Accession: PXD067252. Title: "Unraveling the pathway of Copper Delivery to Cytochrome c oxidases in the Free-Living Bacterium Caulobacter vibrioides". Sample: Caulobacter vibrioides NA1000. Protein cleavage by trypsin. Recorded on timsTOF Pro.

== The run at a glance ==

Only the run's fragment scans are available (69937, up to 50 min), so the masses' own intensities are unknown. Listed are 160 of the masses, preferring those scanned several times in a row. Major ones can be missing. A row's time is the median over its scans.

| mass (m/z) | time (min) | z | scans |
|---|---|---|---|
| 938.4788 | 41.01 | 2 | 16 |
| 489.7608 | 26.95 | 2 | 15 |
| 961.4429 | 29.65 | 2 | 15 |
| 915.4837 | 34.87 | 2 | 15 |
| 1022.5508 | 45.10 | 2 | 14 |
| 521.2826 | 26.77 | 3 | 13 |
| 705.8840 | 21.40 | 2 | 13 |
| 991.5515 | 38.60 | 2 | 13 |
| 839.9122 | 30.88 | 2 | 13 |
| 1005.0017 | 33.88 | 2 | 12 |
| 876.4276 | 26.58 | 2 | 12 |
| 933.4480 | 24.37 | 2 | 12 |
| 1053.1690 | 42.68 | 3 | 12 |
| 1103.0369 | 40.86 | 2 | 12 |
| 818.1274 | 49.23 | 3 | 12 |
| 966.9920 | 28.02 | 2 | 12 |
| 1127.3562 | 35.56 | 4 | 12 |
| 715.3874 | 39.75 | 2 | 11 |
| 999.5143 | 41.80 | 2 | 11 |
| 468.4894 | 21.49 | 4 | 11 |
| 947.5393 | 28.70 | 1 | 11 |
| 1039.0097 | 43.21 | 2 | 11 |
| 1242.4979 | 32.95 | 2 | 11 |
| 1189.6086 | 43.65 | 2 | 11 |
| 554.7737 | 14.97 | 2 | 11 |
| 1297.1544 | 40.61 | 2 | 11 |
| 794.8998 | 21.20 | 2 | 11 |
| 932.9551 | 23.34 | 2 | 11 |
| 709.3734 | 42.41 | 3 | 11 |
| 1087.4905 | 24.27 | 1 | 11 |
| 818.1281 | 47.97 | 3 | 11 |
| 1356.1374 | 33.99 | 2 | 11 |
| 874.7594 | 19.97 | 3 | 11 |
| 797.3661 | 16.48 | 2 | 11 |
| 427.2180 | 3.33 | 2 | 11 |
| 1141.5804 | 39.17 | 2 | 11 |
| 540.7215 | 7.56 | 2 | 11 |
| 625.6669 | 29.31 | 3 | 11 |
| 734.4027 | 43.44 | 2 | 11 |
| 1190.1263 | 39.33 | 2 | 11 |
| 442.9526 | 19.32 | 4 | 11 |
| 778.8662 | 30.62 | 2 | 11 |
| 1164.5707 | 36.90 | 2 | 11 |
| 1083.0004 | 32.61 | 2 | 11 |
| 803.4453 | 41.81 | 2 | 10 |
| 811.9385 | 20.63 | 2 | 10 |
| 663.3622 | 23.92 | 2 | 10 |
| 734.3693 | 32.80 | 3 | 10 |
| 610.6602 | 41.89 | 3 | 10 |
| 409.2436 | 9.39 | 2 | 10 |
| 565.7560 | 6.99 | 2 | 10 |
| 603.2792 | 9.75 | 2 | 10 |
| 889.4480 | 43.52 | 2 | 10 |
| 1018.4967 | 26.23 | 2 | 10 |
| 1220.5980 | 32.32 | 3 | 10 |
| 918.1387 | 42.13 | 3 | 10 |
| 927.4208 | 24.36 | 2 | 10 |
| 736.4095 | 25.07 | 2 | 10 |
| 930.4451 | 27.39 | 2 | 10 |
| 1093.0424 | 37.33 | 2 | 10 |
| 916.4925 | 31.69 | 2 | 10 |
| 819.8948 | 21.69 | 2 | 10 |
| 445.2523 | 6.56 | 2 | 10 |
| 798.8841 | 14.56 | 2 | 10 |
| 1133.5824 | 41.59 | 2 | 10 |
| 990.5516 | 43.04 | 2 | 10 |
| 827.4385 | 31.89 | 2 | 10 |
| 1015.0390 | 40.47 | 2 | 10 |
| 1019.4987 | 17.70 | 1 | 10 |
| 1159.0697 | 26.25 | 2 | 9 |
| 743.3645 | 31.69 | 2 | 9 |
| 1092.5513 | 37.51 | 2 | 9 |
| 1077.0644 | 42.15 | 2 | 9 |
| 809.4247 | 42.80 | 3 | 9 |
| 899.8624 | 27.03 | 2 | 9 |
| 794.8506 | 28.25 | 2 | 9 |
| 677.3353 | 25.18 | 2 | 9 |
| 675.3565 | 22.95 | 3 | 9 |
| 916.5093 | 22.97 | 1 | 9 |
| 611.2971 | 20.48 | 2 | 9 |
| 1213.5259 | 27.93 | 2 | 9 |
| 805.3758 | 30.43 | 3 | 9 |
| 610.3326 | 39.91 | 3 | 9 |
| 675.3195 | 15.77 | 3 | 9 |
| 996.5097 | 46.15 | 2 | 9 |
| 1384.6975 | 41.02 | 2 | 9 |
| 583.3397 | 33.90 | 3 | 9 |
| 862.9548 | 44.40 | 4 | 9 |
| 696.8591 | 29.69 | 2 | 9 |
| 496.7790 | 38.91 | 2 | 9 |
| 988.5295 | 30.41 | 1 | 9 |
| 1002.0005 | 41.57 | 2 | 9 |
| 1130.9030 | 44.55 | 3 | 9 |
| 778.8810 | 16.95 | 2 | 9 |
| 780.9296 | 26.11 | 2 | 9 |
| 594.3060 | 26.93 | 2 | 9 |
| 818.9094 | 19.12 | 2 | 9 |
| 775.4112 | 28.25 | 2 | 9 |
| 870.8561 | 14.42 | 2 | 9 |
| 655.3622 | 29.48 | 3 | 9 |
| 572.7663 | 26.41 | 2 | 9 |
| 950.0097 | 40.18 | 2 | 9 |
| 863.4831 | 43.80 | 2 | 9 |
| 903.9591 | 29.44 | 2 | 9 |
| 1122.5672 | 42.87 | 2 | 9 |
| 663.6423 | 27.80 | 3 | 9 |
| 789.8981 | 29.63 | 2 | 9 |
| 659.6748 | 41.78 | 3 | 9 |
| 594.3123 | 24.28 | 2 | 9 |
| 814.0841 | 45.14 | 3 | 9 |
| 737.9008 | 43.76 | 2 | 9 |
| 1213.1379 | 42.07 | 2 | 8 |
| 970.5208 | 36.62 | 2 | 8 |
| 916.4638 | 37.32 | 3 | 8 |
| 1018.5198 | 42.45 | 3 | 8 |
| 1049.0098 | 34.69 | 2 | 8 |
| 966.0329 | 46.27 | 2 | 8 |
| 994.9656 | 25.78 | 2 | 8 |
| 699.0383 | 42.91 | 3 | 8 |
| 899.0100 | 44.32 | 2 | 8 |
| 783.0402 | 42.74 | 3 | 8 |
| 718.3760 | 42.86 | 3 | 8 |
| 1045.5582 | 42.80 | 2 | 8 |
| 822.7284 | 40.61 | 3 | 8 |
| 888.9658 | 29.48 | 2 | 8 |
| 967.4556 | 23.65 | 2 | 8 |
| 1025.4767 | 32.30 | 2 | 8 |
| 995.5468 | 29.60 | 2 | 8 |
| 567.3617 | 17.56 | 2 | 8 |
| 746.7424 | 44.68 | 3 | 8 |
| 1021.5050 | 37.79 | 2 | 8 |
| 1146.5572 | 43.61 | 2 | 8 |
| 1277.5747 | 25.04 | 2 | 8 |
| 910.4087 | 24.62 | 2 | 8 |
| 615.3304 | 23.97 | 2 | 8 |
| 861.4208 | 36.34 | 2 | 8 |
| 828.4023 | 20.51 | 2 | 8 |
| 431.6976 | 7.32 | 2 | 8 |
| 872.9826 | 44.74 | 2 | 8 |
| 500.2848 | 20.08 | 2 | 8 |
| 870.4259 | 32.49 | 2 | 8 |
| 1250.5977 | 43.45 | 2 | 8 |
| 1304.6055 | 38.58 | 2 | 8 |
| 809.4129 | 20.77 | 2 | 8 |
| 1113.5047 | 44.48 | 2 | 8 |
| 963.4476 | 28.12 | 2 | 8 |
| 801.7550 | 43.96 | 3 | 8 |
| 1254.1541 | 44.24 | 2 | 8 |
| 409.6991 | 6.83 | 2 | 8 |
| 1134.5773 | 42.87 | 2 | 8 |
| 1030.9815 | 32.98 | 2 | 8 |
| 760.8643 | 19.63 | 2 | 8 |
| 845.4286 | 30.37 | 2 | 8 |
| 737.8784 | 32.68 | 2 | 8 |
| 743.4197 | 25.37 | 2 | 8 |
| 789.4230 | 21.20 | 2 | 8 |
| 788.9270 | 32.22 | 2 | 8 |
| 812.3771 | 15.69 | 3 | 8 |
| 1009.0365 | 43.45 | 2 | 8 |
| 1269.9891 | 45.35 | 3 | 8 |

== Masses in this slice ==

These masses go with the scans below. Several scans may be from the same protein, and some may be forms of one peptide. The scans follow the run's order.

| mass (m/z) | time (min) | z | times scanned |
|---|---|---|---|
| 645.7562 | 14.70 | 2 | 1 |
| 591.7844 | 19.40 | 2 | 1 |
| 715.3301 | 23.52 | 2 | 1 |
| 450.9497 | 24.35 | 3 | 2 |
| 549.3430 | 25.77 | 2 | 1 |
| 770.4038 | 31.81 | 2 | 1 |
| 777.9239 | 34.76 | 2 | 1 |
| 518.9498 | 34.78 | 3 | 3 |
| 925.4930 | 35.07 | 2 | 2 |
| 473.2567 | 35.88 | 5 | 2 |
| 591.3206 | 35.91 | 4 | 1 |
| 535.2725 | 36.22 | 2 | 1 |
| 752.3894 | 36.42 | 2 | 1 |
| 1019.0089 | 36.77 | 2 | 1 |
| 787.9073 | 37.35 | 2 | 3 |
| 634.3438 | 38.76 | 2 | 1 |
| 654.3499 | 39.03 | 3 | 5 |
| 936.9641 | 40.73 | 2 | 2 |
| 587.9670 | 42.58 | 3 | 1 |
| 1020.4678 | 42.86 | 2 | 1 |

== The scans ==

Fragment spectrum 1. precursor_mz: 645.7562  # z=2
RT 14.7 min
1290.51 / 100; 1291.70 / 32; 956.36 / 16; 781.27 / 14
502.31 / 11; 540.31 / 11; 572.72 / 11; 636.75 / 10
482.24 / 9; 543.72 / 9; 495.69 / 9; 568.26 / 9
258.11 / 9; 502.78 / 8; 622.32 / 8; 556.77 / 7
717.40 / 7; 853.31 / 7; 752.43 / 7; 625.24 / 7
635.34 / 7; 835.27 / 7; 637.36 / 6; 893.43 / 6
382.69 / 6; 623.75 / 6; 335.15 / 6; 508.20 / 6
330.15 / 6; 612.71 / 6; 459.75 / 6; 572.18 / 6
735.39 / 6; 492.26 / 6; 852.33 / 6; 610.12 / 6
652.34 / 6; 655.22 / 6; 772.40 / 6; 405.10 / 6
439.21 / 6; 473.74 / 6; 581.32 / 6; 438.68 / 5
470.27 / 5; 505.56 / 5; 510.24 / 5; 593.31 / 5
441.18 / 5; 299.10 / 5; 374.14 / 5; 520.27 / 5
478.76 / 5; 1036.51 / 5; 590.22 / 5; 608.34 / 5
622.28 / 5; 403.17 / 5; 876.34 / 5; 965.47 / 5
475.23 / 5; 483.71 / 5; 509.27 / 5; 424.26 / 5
Fragment ions: y2 = 335.15, y7 = 781.27, y10 2+ = 543.72, b4 = 439.21, b5 = 510.24, b10 = 956.36, y8-NH3 = 835.27, prec-H2O 2+ = 636.75, prec = 1290.51
Possible identities:
1. FGPHAGGC[+57.0215]GDC[+57.0215]R	90%

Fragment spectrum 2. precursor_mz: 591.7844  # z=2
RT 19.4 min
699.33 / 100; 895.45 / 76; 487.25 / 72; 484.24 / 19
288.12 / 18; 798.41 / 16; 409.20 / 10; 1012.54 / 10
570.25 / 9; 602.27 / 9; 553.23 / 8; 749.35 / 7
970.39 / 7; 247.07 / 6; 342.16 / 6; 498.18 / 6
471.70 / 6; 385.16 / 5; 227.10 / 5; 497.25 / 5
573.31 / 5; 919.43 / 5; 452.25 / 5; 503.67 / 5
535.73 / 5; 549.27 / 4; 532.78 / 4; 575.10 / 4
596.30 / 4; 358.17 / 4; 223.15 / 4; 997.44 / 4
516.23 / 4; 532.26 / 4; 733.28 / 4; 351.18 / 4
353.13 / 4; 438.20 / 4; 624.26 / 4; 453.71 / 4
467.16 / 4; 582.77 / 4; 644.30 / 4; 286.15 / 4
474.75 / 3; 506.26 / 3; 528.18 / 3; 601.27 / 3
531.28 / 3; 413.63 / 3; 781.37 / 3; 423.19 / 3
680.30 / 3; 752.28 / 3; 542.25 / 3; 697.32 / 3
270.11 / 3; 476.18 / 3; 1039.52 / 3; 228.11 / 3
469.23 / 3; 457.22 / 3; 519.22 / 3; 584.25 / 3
Fragment ions: y4 = 487.25, y6 = 699.33, y7 = 798.41, y8 = 895.45, b3 = 288.12, b5 = 484.24, y4-H2O = 469.23, y7-NH3 = 781.37, y10-H2O 2+ = 532.26, b3-H2O = 270.11, int. EP = 227.10, int. PVPD = 409.20, int. PDPQ = 438.20, int. PVPDP = 506.26
Possible identities:
1. TGEPVPDPQDK	99%

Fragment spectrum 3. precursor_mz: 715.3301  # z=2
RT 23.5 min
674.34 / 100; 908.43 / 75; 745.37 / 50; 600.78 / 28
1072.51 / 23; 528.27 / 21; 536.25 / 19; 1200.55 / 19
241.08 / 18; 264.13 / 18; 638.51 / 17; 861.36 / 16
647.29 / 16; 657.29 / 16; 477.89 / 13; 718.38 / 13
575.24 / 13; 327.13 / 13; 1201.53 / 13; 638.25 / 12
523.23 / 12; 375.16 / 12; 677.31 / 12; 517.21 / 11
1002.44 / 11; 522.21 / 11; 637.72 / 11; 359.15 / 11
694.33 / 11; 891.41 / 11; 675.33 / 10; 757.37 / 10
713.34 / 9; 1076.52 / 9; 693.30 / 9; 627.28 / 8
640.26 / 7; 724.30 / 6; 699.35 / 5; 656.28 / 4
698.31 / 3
Fragment ions: y6 = 674.34, y7 = 745.37, y8 = 908.43, y9 2+ = 536.25, y10 = 1200.55, y10 2+ = 600.78, b3 = 359.15, b4 = 522.21, y8-NH3 = 891.41, y11-NH3 2+ = 656.28, int. YY = 327.13
Possible identities:
1. TQEYYAFGHASR	90%

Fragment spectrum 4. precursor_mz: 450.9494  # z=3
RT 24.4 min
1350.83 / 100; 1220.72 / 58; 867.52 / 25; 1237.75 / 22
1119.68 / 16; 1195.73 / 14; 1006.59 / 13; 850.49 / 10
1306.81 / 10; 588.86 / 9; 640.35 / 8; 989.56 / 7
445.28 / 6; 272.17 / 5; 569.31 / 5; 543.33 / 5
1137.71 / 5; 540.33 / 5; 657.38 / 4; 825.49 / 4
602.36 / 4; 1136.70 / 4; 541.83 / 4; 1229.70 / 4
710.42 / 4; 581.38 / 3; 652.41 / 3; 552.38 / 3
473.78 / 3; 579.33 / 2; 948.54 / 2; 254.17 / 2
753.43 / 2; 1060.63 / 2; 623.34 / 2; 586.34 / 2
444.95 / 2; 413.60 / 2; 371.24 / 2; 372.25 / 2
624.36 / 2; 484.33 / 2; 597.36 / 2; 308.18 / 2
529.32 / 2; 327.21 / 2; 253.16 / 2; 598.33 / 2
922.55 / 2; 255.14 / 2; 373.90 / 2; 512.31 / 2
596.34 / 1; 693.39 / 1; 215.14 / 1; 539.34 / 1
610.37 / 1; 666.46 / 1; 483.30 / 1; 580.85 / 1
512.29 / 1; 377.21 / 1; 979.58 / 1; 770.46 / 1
Fragment ions: y2 = 272.17, y4 = 529.32, y5 = 586.34, y6 = 657.38, y7 = 770.46, y8 = 867.52, y9 2+ = 512.31, y10 = 1136.70, y11 = 1237.75, b2 = 215.14, b4 = 484.33, b5 = 581.38, b10 2+ = 540.33, b11 2+ = 588.86, y2-NH3 = 255.14, y4-NH3 = 512.29, y5-NH3 = 569.31, y6-NH3 = 640.35, y7-NH3 = 753.43, y8-NH3 = 850.49, y9-NH3 = 1006.59, y10-NH3 = 1119.68, y11-NH3 = 1220.72, y11-H2O 2+ = 610.37, prec-H2O 3+ = 444.95, prec-NH3 3+ = 445.28, prec = 1350.83, int. TIR = 371.24, y10 13C = 1137.71
Possible identities:
1. ITIRPIAGTRPR	99%

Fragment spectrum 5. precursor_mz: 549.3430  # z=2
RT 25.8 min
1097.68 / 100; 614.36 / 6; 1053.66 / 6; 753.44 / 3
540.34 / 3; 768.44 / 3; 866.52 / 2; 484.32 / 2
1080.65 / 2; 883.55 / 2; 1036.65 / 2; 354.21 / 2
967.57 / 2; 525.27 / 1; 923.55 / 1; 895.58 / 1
Relative to scan 4, the neutral mass is about 253.15 Da lighter. Recurring here: that scan's b4. Shifted by that mass: scan 4's y8 to 614.36 (y6 here), y10 to 883.55 (y8 here).
Fragment ions: y6 = 614.36, y8 = 883.55, b4 = 484.32, y7-NH3 = 753.44, y8-NH3 = 866.52, y9-NH3 = 967.57, prec-H2O 2+ = 540.34, prec = 1097.68
Possible identities:
1. ITIRPIAGTR	60%

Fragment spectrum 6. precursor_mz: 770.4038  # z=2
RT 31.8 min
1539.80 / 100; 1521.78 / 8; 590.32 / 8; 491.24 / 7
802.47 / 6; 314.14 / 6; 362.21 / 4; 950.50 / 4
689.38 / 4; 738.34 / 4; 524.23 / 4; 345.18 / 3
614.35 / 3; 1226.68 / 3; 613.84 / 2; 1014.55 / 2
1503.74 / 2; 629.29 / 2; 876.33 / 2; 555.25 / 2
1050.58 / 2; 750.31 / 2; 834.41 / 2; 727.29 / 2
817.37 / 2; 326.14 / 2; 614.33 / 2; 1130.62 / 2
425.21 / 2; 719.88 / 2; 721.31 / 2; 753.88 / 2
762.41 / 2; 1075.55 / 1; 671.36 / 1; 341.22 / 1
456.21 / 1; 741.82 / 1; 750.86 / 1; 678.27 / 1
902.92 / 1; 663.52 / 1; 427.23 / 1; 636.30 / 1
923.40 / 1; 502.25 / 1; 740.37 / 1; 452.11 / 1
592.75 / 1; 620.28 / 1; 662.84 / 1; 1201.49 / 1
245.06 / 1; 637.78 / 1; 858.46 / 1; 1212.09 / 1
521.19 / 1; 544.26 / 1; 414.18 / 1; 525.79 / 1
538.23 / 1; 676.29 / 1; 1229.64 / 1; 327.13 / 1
Fragment ions: y3 = 362.21, y4 = 491.24, y5 = 590.32, y6 = 689.38, y7 = 802.47, y11 = 1226.68, y11 2+ = 613.84, y12 2+ = 671.36, y13 2+ = 719.88, b3 = 314.14, b7 = 738.34, b9 = 950.50, y3-NH3 = 345.18, y12-NH3 2+ = 662.84, b7-NH3 = 721.31, b8-NH3 = 834.41, prec = 1539.80, int. PNN = 326.14, int. DPN = 327.13, int. PNNV = 425.21, y11 2+ 13C = 614.35
Possible identities:
1. TPDPNNVLVVETNK	99%

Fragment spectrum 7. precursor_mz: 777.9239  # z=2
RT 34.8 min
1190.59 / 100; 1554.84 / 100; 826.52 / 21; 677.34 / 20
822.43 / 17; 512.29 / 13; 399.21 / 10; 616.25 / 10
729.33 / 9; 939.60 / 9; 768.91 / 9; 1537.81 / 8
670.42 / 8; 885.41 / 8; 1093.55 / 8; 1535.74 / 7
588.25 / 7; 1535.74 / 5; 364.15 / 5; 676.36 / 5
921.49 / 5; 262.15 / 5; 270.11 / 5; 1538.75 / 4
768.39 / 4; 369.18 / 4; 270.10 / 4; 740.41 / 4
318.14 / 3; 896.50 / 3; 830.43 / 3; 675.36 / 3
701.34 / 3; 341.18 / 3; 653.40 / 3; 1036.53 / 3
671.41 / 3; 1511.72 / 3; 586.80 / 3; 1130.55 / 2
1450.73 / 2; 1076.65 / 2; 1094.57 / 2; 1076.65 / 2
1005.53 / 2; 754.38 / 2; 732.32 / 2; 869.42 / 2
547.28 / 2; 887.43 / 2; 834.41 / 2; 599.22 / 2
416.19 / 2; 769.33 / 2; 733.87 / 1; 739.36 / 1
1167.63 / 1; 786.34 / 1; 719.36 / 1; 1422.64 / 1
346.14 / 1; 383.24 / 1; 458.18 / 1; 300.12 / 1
Fragment ions: y6 = 670.42, y8 = 826.52, y9 = 939.60, y10 = 1076.65, b5 = 616.25, b6 = 729.33, b7 = 786.34, b8 = 885.41, y6-NH3 = 653.40, b5-NH3 = 599.22, b7-NH3 = 769.33, a5 = 588.25, a6 = 701.34, prec-H2O 2+ = 768.91, prec = 1554.84
Possible identities:
1. SYNNHIGVPLTLAR	90%

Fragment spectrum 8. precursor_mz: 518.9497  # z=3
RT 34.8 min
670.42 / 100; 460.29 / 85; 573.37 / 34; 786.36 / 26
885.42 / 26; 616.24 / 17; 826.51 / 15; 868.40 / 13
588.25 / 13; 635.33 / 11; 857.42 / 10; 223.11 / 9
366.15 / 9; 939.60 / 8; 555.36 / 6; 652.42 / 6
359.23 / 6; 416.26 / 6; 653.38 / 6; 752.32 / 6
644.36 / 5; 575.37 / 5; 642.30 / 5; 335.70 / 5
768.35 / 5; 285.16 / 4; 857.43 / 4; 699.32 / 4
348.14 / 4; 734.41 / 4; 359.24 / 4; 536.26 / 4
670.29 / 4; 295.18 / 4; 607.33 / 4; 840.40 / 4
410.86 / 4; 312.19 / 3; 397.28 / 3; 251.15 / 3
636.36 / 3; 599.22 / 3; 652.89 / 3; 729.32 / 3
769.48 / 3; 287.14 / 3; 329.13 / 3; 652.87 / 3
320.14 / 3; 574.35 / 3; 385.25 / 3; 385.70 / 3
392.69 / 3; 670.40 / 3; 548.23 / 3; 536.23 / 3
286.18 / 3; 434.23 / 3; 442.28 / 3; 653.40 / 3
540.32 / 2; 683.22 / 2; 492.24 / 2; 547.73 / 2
Same neutral mass as scan 7, in a different charge state and at about the same time. Recurring here: that scan's b5, b6, b7, b8, y6, y8 and y9.
Fragment ions: y3 = 359.24, y4 = 460.29, y5 = 573.37, y6 = 670.42, y7 = 769.48, y7 2+ = 385.25, y8 = 826.51, y9 = 939.60, y12 2+ = 652.87, y13 2+ = 734.41, b5 = 616.24, b6 = 729.32, b7 = 786.36, b8 = 885.42, y4-H2O = 442.28, y5-H2O = 555.36, y6-H2O = 652.42, y6-NH3 = 653.40, y12-NH3 2+ = 644.36, b5-NH3 = 599.22, b7-H2O = 768.35, b8-NH3 = 868.40, a2 = 223.11, a5 = 588.25, a8 = 857.43, int. HI = 251.15, int. TLA = 286.18, int. PLT = 312.19
Possible identities:
1. SYNNHIGVPLTLAR	99%

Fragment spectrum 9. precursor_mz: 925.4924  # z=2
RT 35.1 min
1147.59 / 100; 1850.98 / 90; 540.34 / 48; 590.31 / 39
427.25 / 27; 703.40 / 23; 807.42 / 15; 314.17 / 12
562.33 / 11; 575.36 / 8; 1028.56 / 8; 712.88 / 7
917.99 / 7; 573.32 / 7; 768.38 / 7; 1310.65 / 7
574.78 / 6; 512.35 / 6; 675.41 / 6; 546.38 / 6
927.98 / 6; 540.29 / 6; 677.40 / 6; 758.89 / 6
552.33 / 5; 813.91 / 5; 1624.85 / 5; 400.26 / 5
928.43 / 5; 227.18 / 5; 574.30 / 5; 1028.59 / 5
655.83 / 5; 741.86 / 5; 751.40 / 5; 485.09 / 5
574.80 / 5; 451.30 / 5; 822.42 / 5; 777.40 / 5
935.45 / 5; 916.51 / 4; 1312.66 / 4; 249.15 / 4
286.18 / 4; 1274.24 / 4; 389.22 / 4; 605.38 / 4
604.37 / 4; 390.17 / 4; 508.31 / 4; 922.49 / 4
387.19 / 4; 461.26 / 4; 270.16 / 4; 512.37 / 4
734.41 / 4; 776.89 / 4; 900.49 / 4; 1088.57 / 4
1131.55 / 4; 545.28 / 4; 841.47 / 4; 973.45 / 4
Fragment ions: y4 = 540.29, y6 = 751.40, y7 = 822.42, y10 = 1147.59, y10 2+ = 574.30, y11 = 1310.65, y11 2+ = 655.83, y13 2+ = 776.89, b2 = 227.18, b4 = 427.25, b5 = 540.34, b6 = 703.40, b9 = 1028.56, y13-NH3 2+ = 768.38, a5 = 512.35, a6 = 675.41, int. IAE = 314.17, int. YPE = 390.17, y13 2+ 13C = 777.40
Possible identities:
1. IIAELYPEVAPNHVER	99%

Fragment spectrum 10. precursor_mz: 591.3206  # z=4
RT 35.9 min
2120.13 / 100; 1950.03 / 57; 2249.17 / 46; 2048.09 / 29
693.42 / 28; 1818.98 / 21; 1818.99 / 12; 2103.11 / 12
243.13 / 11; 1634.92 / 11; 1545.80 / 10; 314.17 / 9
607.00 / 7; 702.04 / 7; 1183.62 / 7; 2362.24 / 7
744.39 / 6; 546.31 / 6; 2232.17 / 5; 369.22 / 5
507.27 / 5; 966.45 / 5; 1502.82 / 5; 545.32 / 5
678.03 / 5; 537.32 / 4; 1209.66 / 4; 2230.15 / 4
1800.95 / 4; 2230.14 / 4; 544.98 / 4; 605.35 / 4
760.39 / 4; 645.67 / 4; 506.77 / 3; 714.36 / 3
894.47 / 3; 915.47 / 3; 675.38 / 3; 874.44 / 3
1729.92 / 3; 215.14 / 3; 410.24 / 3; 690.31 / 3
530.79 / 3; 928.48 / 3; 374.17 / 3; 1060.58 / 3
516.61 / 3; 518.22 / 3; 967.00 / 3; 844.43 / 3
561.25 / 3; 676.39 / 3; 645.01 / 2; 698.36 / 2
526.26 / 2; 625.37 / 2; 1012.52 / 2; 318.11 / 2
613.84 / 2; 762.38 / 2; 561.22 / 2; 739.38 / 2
Fragment ions: y3 = 369.22, y6 = 693.42, y11 2+ = 613.84, y14 3+ = 544.98, y16 = 1818.99, y16 3+ = 607.00, y17 = 1950.03, y19 = 2120.13, y19 2+ = 1060.58, y19 4+ = 530.79, y20 = 2249.17, b2 = 243.13, b3 = 314.17, y5-NH3 = 605.35, y6-NH3 = 676.39, y8-NH3 = 928.48, y13-NH3 = 1502.82, y15-H2O = 1729.92, y17-NH3 2+ = 967.00, y19-NH3 = 2103.11, y20-NH3 = 2232.17, a2 = 215.14, int. MAD = 318.11
Possible identities:
1. IEAVMADLHRPLAHDAPRPPR	90%

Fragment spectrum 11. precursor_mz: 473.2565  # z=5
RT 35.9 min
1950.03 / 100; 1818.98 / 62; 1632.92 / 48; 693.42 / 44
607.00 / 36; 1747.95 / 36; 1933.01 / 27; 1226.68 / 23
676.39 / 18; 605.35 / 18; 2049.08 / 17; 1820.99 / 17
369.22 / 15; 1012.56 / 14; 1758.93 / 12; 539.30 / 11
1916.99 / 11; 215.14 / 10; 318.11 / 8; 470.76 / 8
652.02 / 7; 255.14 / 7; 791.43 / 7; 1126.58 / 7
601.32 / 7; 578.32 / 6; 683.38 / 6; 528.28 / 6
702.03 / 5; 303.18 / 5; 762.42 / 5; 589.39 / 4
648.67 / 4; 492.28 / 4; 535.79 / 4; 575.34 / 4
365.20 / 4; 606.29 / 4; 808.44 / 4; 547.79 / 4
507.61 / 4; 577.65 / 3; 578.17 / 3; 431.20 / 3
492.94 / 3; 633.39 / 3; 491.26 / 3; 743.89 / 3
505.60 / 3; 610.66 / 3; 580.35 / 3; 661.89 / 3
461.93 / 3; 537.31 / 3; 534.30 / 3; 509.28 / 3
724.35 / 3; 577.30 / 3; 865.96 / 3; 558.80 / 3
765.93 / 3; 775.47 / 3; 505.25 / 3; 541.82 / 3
The same neutral mass as scan 10, at another charge and at about the same time. The peaks in common include scan 10's y3, y6, y16, y16 3+ and y17.
Fragment ions: y3 = 369.22, y6 = 693.42, y7 = 808.44, y11 = 1226.68, y14 = 1632.92, y15 = 1747.95, y16 = 1818.98, y16 3+ = 607.00, y17 = 1950.03, y18 = 2049.08, y2-NH3 = 255.14, y5-NH3 = 605.35, y5-NH3 2+ = 303.18, y6-NH3 = 676.39, y7-NH3 = 791.43, y12-NH3 2+ = 683.38, y15-NH3 2+ = 865.96, y17-NH3 = 1933.01, a2 = 215.14, int. EAVM = 431.20
Possible identities:
1. IEAVMADLHRPLAHDAPRPPR	90%

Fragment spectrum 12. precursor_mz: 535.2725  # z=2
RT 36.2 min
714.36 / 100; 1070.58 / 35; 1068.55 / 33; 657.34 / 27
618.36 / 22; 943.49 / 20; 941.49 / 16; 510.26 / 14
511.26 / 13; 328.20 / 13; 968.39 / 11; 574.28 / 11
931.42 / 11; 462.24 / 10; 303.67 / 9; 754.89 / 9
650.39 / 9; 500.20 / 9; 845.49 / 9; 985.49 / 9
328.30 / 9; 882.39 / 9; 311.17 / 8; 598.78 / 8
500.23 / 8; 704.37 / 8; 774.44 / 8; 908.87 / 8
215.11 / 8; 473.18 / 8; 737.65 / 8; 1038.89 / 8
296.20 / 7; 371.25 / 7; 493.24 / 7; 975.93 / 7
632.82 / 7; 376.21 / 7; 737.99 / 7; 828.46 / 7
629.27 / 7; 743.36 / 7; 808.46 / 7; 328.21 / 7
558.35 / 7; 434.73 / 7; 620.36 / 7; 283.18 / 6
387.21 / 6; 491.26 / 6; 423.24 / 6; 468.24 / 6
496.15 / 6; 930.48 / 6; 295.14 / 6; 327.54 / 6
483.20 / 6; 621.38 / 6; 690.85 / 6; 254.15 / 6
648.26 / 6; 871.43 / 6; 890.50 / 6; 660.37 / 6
Fragment ions: y3 = 423.24, y4 = 510.26, y5 = 657.34, y6 = 714.36, y9 = 941.49, y4-NH3 = 493.24, y9-H2O 2+ = 462.24
Possible identities:
1. GAGGLGFSFTR	99%

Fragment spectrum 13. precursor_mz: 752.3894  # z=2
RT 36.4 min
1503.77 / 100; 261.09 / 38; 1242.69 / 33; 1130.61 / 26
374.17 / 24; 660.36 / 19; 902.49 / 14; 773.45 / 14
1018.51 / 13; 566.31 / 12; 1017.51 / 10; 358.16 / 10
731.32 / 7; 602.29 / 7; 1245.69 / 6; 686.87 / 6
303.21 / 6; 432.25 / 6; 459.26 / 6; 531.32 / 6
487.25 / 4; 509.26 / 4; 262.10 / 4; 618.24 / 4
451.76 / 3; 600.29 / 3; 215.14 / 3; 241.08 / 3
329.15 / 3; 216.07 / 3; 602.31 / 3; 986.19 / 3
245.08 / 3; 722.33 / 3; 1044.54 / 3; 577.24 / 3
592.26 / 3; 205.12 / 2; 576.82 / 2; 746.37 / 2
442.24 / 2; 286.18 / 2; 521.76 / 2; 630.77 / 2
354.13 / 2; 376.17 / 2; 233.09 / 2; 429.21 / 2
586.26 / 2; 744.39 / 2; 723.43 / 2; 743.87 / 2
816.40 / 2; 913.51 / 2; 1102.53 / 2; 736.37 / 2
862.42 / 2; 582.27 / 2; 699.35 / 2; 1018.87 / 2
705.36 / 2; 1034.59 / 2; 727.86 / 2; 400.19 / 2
Fragment ions: y2 = 303.21, y3 = 432.25, y4 = 531.32, y5 = 660.36, y6 = 773.45, y7 = 902.49, y7 2+ = 451.76, y8 = 1017.51, y8 2+ = 509.26, y9 = 1130.61, y11 2+ = 686.87, b2 = 261.09, b3 = 374.17, b4 = 487.25, b5 = 602.29, b6 = 731.32, y2-NH3 = 286.18, a2 = 233.09, a4 = 459.26, prec-NH3 2+ = 743.87, prec = 1503.77, int. DE = 245.08, int. IDE = 358.16
Possible identities:
1. MEIIDELEVEKR	99%

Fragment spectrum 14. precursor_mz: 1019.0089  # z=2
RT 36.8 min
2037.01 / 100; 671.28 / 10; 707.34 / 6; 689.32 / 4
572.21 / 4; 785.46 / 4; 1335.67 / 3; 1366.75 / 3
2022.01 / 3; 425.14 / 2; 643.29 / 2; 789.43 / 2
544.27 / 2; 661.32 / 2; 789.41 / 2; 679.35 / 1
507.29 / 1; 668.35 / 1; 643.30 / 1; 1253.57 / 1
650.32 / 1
Fragment ions: y9 = 785.46, y15 = 1366.75, b4 = 425.14, b5 = 572.21, b6 = 671.28, a6 = 643.29, prec = 2037.01
Possible identities:
1. DGHDFVPQAVAN[+0.9840]GAAGVLAAR	50%

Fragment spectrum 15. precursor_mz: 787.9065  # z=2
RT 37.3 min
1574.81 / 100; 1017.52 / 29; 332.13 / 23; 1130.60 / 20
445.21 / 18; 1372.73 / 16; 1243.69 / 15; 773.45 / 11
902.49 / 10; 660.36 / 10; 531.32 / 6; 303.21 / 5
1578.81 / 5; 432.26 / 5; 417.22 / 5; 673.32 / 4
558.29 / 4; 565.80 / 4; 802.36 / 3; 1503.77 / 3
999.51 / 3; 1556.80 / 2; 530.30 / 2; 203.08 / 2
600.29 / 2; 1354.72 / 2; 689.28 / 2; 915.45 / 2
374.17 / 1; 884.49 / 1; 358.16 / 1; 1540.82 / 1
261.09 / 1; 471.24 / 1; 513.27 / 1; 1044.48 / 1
Compared with scan 13, the neutral mass is about 71.03 Da heavier. Recurring here: that scan's y2, y3, y4, y5, y6, y7, y8 and y9. Moved by the same mass: that scan's b2 to 332.13 (b3 here), b3 to 445.21 (b4 here), b4 to 558.29 (b5 here), b5 to 673.32 (b6 here), b6 to 802.36 (b7 here).
Fragment ions: y2 = 303.21, y3 = 432.26, y4 = 531.32, y5 = 660.36, y6 = 773.45, y7 = 902.49, y8 = 1017.52, y9 = 1130.60, y9 2+ = 565.80, y10 = 1243.69, y11 = 1372.73, y12 = 1503.77, b2 = 203.08, b3 = 332.13, b4 = 445.21, b5 = 558.29, b6 = 673.32, b7 = 802.36, b8 = 915.45, b9 = 1044.48, y7-H2O = 884.49, y8-H2O = 999.51, y11-H2O = 1354.72, a4 = 417.22, a5 = 530.30, prec = 1574.81, int. ME = 261.09, int. IDE = 358.16, int. MEI = 374.17, int. EIID = 471.24
Possible identities:
1. AMEIIDELEVEKR	99%

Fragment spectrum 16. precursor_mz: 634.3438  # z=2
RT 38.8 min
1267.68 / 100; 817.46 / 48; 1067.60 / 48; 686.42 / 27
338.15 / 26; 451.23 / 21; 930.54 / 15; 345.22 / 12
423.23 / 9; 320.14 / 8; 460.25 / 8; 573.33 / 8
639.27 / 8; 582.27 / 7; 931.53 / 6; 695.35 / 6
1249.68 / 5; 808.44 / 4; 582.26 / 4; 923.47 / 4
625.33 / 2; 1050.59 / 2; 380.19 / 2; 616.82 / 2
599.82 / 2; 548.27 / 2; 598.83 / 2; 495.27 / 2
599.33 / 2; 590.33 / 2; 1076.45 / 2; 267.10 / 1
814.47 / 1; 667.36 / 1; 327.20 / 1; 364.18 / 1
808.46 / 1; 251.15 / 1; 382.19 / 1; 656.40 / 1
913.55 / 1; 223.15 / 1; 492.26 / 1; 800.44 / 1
Fragment ions: y3 = 345.22, y4 = 460.25, y5 = 573.33, y6 = 686.42, y7 = 817.46, y8 = 930.54, y9 = 1067.60, b3 = 338.15, b4 = 451.23, b5 = 582.27, b6 = 695.35, b7 = 808.44, b8 = 923.47, y7-NH3 = 800.44, b3-H2O = 320.14, a4 = 423.23, a6 = 667.36, prec = 1267.68, int. HL-CO = 223.15, int. HL = 251.15, int. EHL = 380.19, int. HLM = 382.19, int. HLML = 495.27
Possible identities:
1. AEHLMLLDLGR	99%

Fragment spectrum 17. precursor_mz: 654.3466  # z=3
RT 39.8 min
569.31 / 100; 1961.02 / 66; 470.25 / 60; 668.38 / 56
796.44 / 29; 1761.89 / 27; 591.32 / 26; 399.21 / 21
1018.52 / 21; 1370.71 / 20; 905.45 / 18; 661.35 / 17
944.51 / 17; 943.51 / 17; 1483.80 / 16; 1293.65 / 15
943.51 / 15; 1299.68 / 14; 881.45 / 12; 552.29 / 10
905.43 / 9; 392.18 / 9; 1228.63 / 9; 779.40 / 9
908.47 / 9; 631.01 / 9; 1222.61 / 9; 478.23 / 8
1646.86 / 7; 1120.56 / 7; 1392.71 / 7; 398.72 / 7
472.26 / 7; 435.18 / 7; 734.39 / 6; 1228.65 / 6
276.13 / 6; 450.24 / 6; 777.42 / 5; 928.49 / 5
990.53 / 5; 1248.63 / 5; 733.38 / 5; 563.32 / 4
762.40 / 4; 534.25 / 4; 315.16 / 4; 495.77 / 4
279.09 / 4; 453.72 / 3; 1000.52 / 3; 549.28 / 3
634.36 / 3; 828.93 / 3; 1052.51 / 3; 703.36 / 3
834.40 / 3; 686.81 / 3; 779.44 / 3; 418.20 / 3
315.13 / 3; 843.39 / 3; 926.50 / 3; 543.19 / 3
Fragment ions: y3 = 399.21, y4 = 470.25, y5 = 569.31, y6 = 668.38, y7 = 796.44, y7 2+ = 398.72, y8 = 943.51, y8 2+ = 472.26, y11 = 1228.65, y12 = 1299.68, y13 = 1370.71, y14 = 1483.80, y15 = 1646.86, y16 = 1761.89, y16 2+ = 881.45, b3 = 315.16, b4 = 478.23, b5 = 591.32, b7 = 733.38, b9 = 905.43, b10 = 1018.52, b12 = 1293.65, b13 = 1392.71, y5-NH3 = 552.29, y7-NH3 = 779.40, b10-H2O = 1000.52, a4 = 450.24, a5 = 563.32, prec = 1961.02, int. FQ = 276.13, int. AAGD = 315.13, int. DYI = 392.18, y8 13C = 944.51
Possible identities:
1. AKDYIAAGDIFQVVASHR	99%

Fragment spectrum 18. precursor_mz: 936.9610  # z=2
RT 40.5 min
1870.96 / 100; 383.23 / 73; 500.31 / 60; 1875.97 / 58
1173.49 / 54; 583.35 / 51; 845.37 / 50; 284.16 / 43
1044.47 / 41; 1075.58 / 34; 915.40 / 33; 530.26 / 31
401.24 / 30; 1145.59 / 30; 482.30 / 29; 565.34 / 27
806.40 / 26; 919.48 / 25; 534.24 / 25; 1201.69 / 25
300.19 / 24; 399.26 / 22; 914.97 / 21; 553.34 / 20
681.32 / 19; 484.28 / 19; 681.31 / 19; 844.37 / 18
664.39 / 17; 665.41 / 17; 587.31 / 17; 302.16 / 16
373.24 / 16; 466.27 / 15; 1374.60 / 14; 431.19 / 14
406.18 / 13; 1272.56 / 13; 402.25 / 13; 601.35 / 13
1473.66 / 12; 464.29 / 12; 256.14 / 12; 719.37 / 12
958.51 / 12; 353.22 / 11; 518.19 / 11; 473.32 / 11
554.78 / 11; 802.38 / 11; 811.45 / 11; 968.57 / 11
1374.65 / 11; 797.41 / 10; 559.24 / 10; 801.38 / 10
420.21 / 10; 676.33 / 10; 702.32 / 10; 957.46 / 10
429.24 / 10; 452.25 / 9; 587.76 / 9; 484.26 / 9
Fragment ions: y3 = 406.18, y4 = 534.24, y5 = 681.31, y6 = 844.37, y7 = 915.40, y8 = 1044.47, y9 = 1173.49, y10 = 1272.56, b3 = 302.16, b4 = 401.24, b5 = 500.31, b6 = 601.35, b9 = 958.51, b3-H2O = 284.16, b4-H2O = 383.23, b5-H2O = 482.30, b6-H2O = 583.35, b8-H2O = 811.45, a4 = 373.24, int. VTV = 300.19, int. VTVV = 399.26
Possible identities:
1. TVTVVTVEEAYFQC[+57.0215]AR	99%

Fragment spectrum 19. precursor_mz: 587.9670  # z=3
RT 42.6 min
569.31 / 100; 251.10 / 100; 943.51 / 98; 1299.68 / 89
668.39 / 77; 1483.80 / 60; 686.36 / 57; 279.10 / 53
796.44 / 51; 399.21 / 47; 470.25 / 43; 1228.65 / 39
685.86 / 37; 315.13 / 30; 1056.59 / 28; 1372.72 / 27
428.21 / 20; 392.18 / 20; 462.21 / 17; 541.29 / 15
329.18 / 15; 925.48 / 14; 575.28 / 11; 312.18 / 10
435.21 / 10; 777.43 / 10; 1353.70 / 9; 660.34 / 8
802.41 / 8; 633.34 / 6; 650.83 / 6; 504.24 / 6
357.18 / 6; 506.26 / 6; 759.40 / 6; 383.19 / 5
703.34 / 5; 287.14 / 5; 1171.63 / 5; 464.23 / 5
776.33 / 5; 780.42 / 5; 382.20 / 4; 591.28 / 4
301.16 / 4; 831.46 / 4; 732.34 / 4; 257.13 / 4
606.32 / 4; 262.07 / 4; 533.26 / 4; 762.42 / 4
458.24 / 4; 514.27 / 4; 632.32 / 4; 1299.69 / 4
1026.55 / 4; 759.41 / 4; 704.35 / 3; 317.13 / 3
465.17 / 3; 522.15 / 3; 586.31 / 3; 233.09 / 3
Relative to scan 17, the neutral mass is about 199.14 Da lighter. The peaks in common include scan 17's y4, y5, y6, y7, y8, y11, y12 and y14. Shifted by that mass: that scan's b5 to 392.18 (b3 here).
Fragment ions: y2 = 312.18, y3 = 399.21, y4 = 470.25, y5 = 569.31, y6 = 668.39, y7 = 796.44, y8 = 943.51, y9 = 1056.59, y10 = 1171.63, y10 2+ = 586.31, y11 = 1228.65, y12 = 1299.68, y13 2+ = 685.86, y14 = 1483.80, b2 = 279.10, b3 = 392.18, b6 = 591.28, y11-NH3 2+ = 606.32, y13-NH3 = 1353.70, a2 = 251.10, int. AAGD = 315.13, int. AGDI = 357.18, int. DIFQ = 504.24, y13 2+ 13C = 686.36
Possible identities:
1. DYIAAGDIFQVVASHR	99%

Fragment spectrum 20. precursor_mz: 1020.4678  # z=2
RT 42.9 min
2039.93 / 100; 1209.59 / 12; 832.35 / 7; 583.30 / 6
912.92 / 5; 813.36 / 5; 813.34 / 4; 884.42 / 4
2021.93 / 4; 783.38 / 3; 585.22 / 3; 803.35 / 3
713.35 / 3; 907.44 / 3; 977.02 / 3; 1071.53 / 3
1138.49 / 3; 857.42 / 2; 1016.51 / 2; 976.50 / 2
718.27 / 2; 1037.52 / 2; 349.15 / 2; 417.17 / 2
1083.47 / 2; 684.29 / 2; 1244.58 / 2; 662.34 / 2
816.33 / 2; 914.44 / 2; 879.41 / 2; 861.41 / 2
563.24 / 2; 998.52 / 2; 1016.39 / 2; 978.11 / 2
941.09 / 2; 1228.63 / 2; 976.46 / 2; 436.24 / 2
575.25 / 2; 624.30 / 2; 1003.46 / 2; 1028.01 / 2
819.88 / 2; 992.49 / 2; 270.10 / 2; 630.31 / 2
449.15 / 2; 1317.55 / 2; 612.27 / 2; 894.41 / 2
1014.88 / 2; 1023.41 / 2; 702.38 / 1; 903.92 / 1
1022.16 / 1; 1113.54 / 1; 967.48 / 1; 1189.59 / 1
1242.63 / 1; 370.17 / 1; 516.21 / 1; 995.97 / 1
Fragment ions: y4 = 583.30, y6 = 783.38, y7 = 884.42, y10 = 1209.59, y15 2+ = 819.88, y17 2+ = 912.92, b6 = 516.21, b8 = 718.27, y17-H2O 2+ = 903.92, b7-H2O = 585.22, b9-H2O = 813.34, b12-H2O = 1138.49, prec = 2039.93
Possible identities:
1. NTGEGGSDLPDLTAEFNFR	90%

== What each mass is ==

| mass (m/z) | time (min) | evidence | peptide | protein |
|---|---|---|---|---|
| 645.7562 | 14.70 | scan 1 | FGPHAGGC[+57.0215]GDC[+57.0215]R | Glucosylceramidase (A0A0H3C8X1) |
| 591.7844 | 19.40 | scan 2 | TGEPVPDPQDK | Peptidyl-prolyl cis-trans isomerase (A0A0H3C9Y1) |
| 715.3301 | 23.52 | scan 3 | TQEYYAFGHASR | Glucosylceramidase (A0A0H3C8X1) |
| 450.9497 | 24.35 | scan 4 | ITIRPIAGTRPR | trpE |
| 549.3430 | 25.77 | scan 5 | ITIRPIAGTR (uncertain) | trpE, if the peptide is right |
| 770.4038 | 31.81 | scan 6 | TPDPNNVLVVETNK | Peptidyl-prolyl cis-trans isomerase (A0A0H3C9Y1) |
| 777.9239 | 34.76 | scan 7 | SYNNHIGVPLTLAR | murF |
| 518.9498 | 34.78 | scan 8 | SYNNHIGVPLTLAR | murF |
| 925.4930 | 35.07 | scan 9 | IIAELYPEVAPNHVER | Peptidyl-prolyl cis-trans isomerase (A0A0H3C9Y1) |
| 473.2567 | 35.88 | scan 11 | IEAVMADLHRPLAHDAPRPPR | trpE |
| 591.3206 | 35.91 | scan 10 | IEAVMADLHRPLAHDAPRPPR | trpE |
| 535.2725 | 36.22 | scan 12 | GAGGLGFSFTR | Glucosylceramidase (A0A0H3C8X1) |
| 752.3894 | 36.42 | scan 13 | MEIIDELEVEKR | trpE |
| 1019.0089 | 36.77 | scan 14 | DGHDFVPQAVAN[+0.9840]GAAGVLAAR (uncertain) | murF, if the peptide is right |
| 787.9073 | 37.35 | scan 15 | AMEIIDELEVEKR | trpE |
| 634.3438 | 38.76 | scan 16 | AEHLMLLDLGR | trpE |
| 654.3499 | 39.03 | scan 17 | AKDYIAAGDIFQVVASHR | trpE |
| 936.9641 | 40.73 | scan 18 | TVTVVTVEEAYFQC[+57.0215]AR | Pyridoxamine 5'-phosphate oxidase family protein (A0A0H3CAB9) |
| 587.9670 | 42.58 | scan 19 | DYIAAGDIFQVVASHR | trpE |
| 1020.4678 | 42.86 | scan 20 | NTGEGGSDLPDLTAEFNFR | Peptidyl-prolyl cis-trans isomerase (A0A0H3C9Y1) |

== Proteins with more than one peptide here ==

- Scans 1, 3 and 12: 3 peptides of Glucosylceramidase (CCNA_01833, A0A0H3C8X1). These scans cover residues 104-114, 365-376 and 391-402 of its 469 residues.
- Scans 2, 6, 9 and 20: 4 peptides of Peptidyl-prolyl cis-trans isomerase (CCNA_01653, A0A0H3C9Y1). These scans cover residues 32-45, 48-63, 94-112 and 212-222 of its 277 residues.
- Scans 4, 10, 11, 13, 15, 16, 17 and 19: 7 peptides of Anthranilate synthase component 1 (trpE, A0A0H3C9J6). These scans cover residues 197-217, 238-255, 306-317, 339-349 and 429-441 of its 513 residues. Scan 5 may belong here too.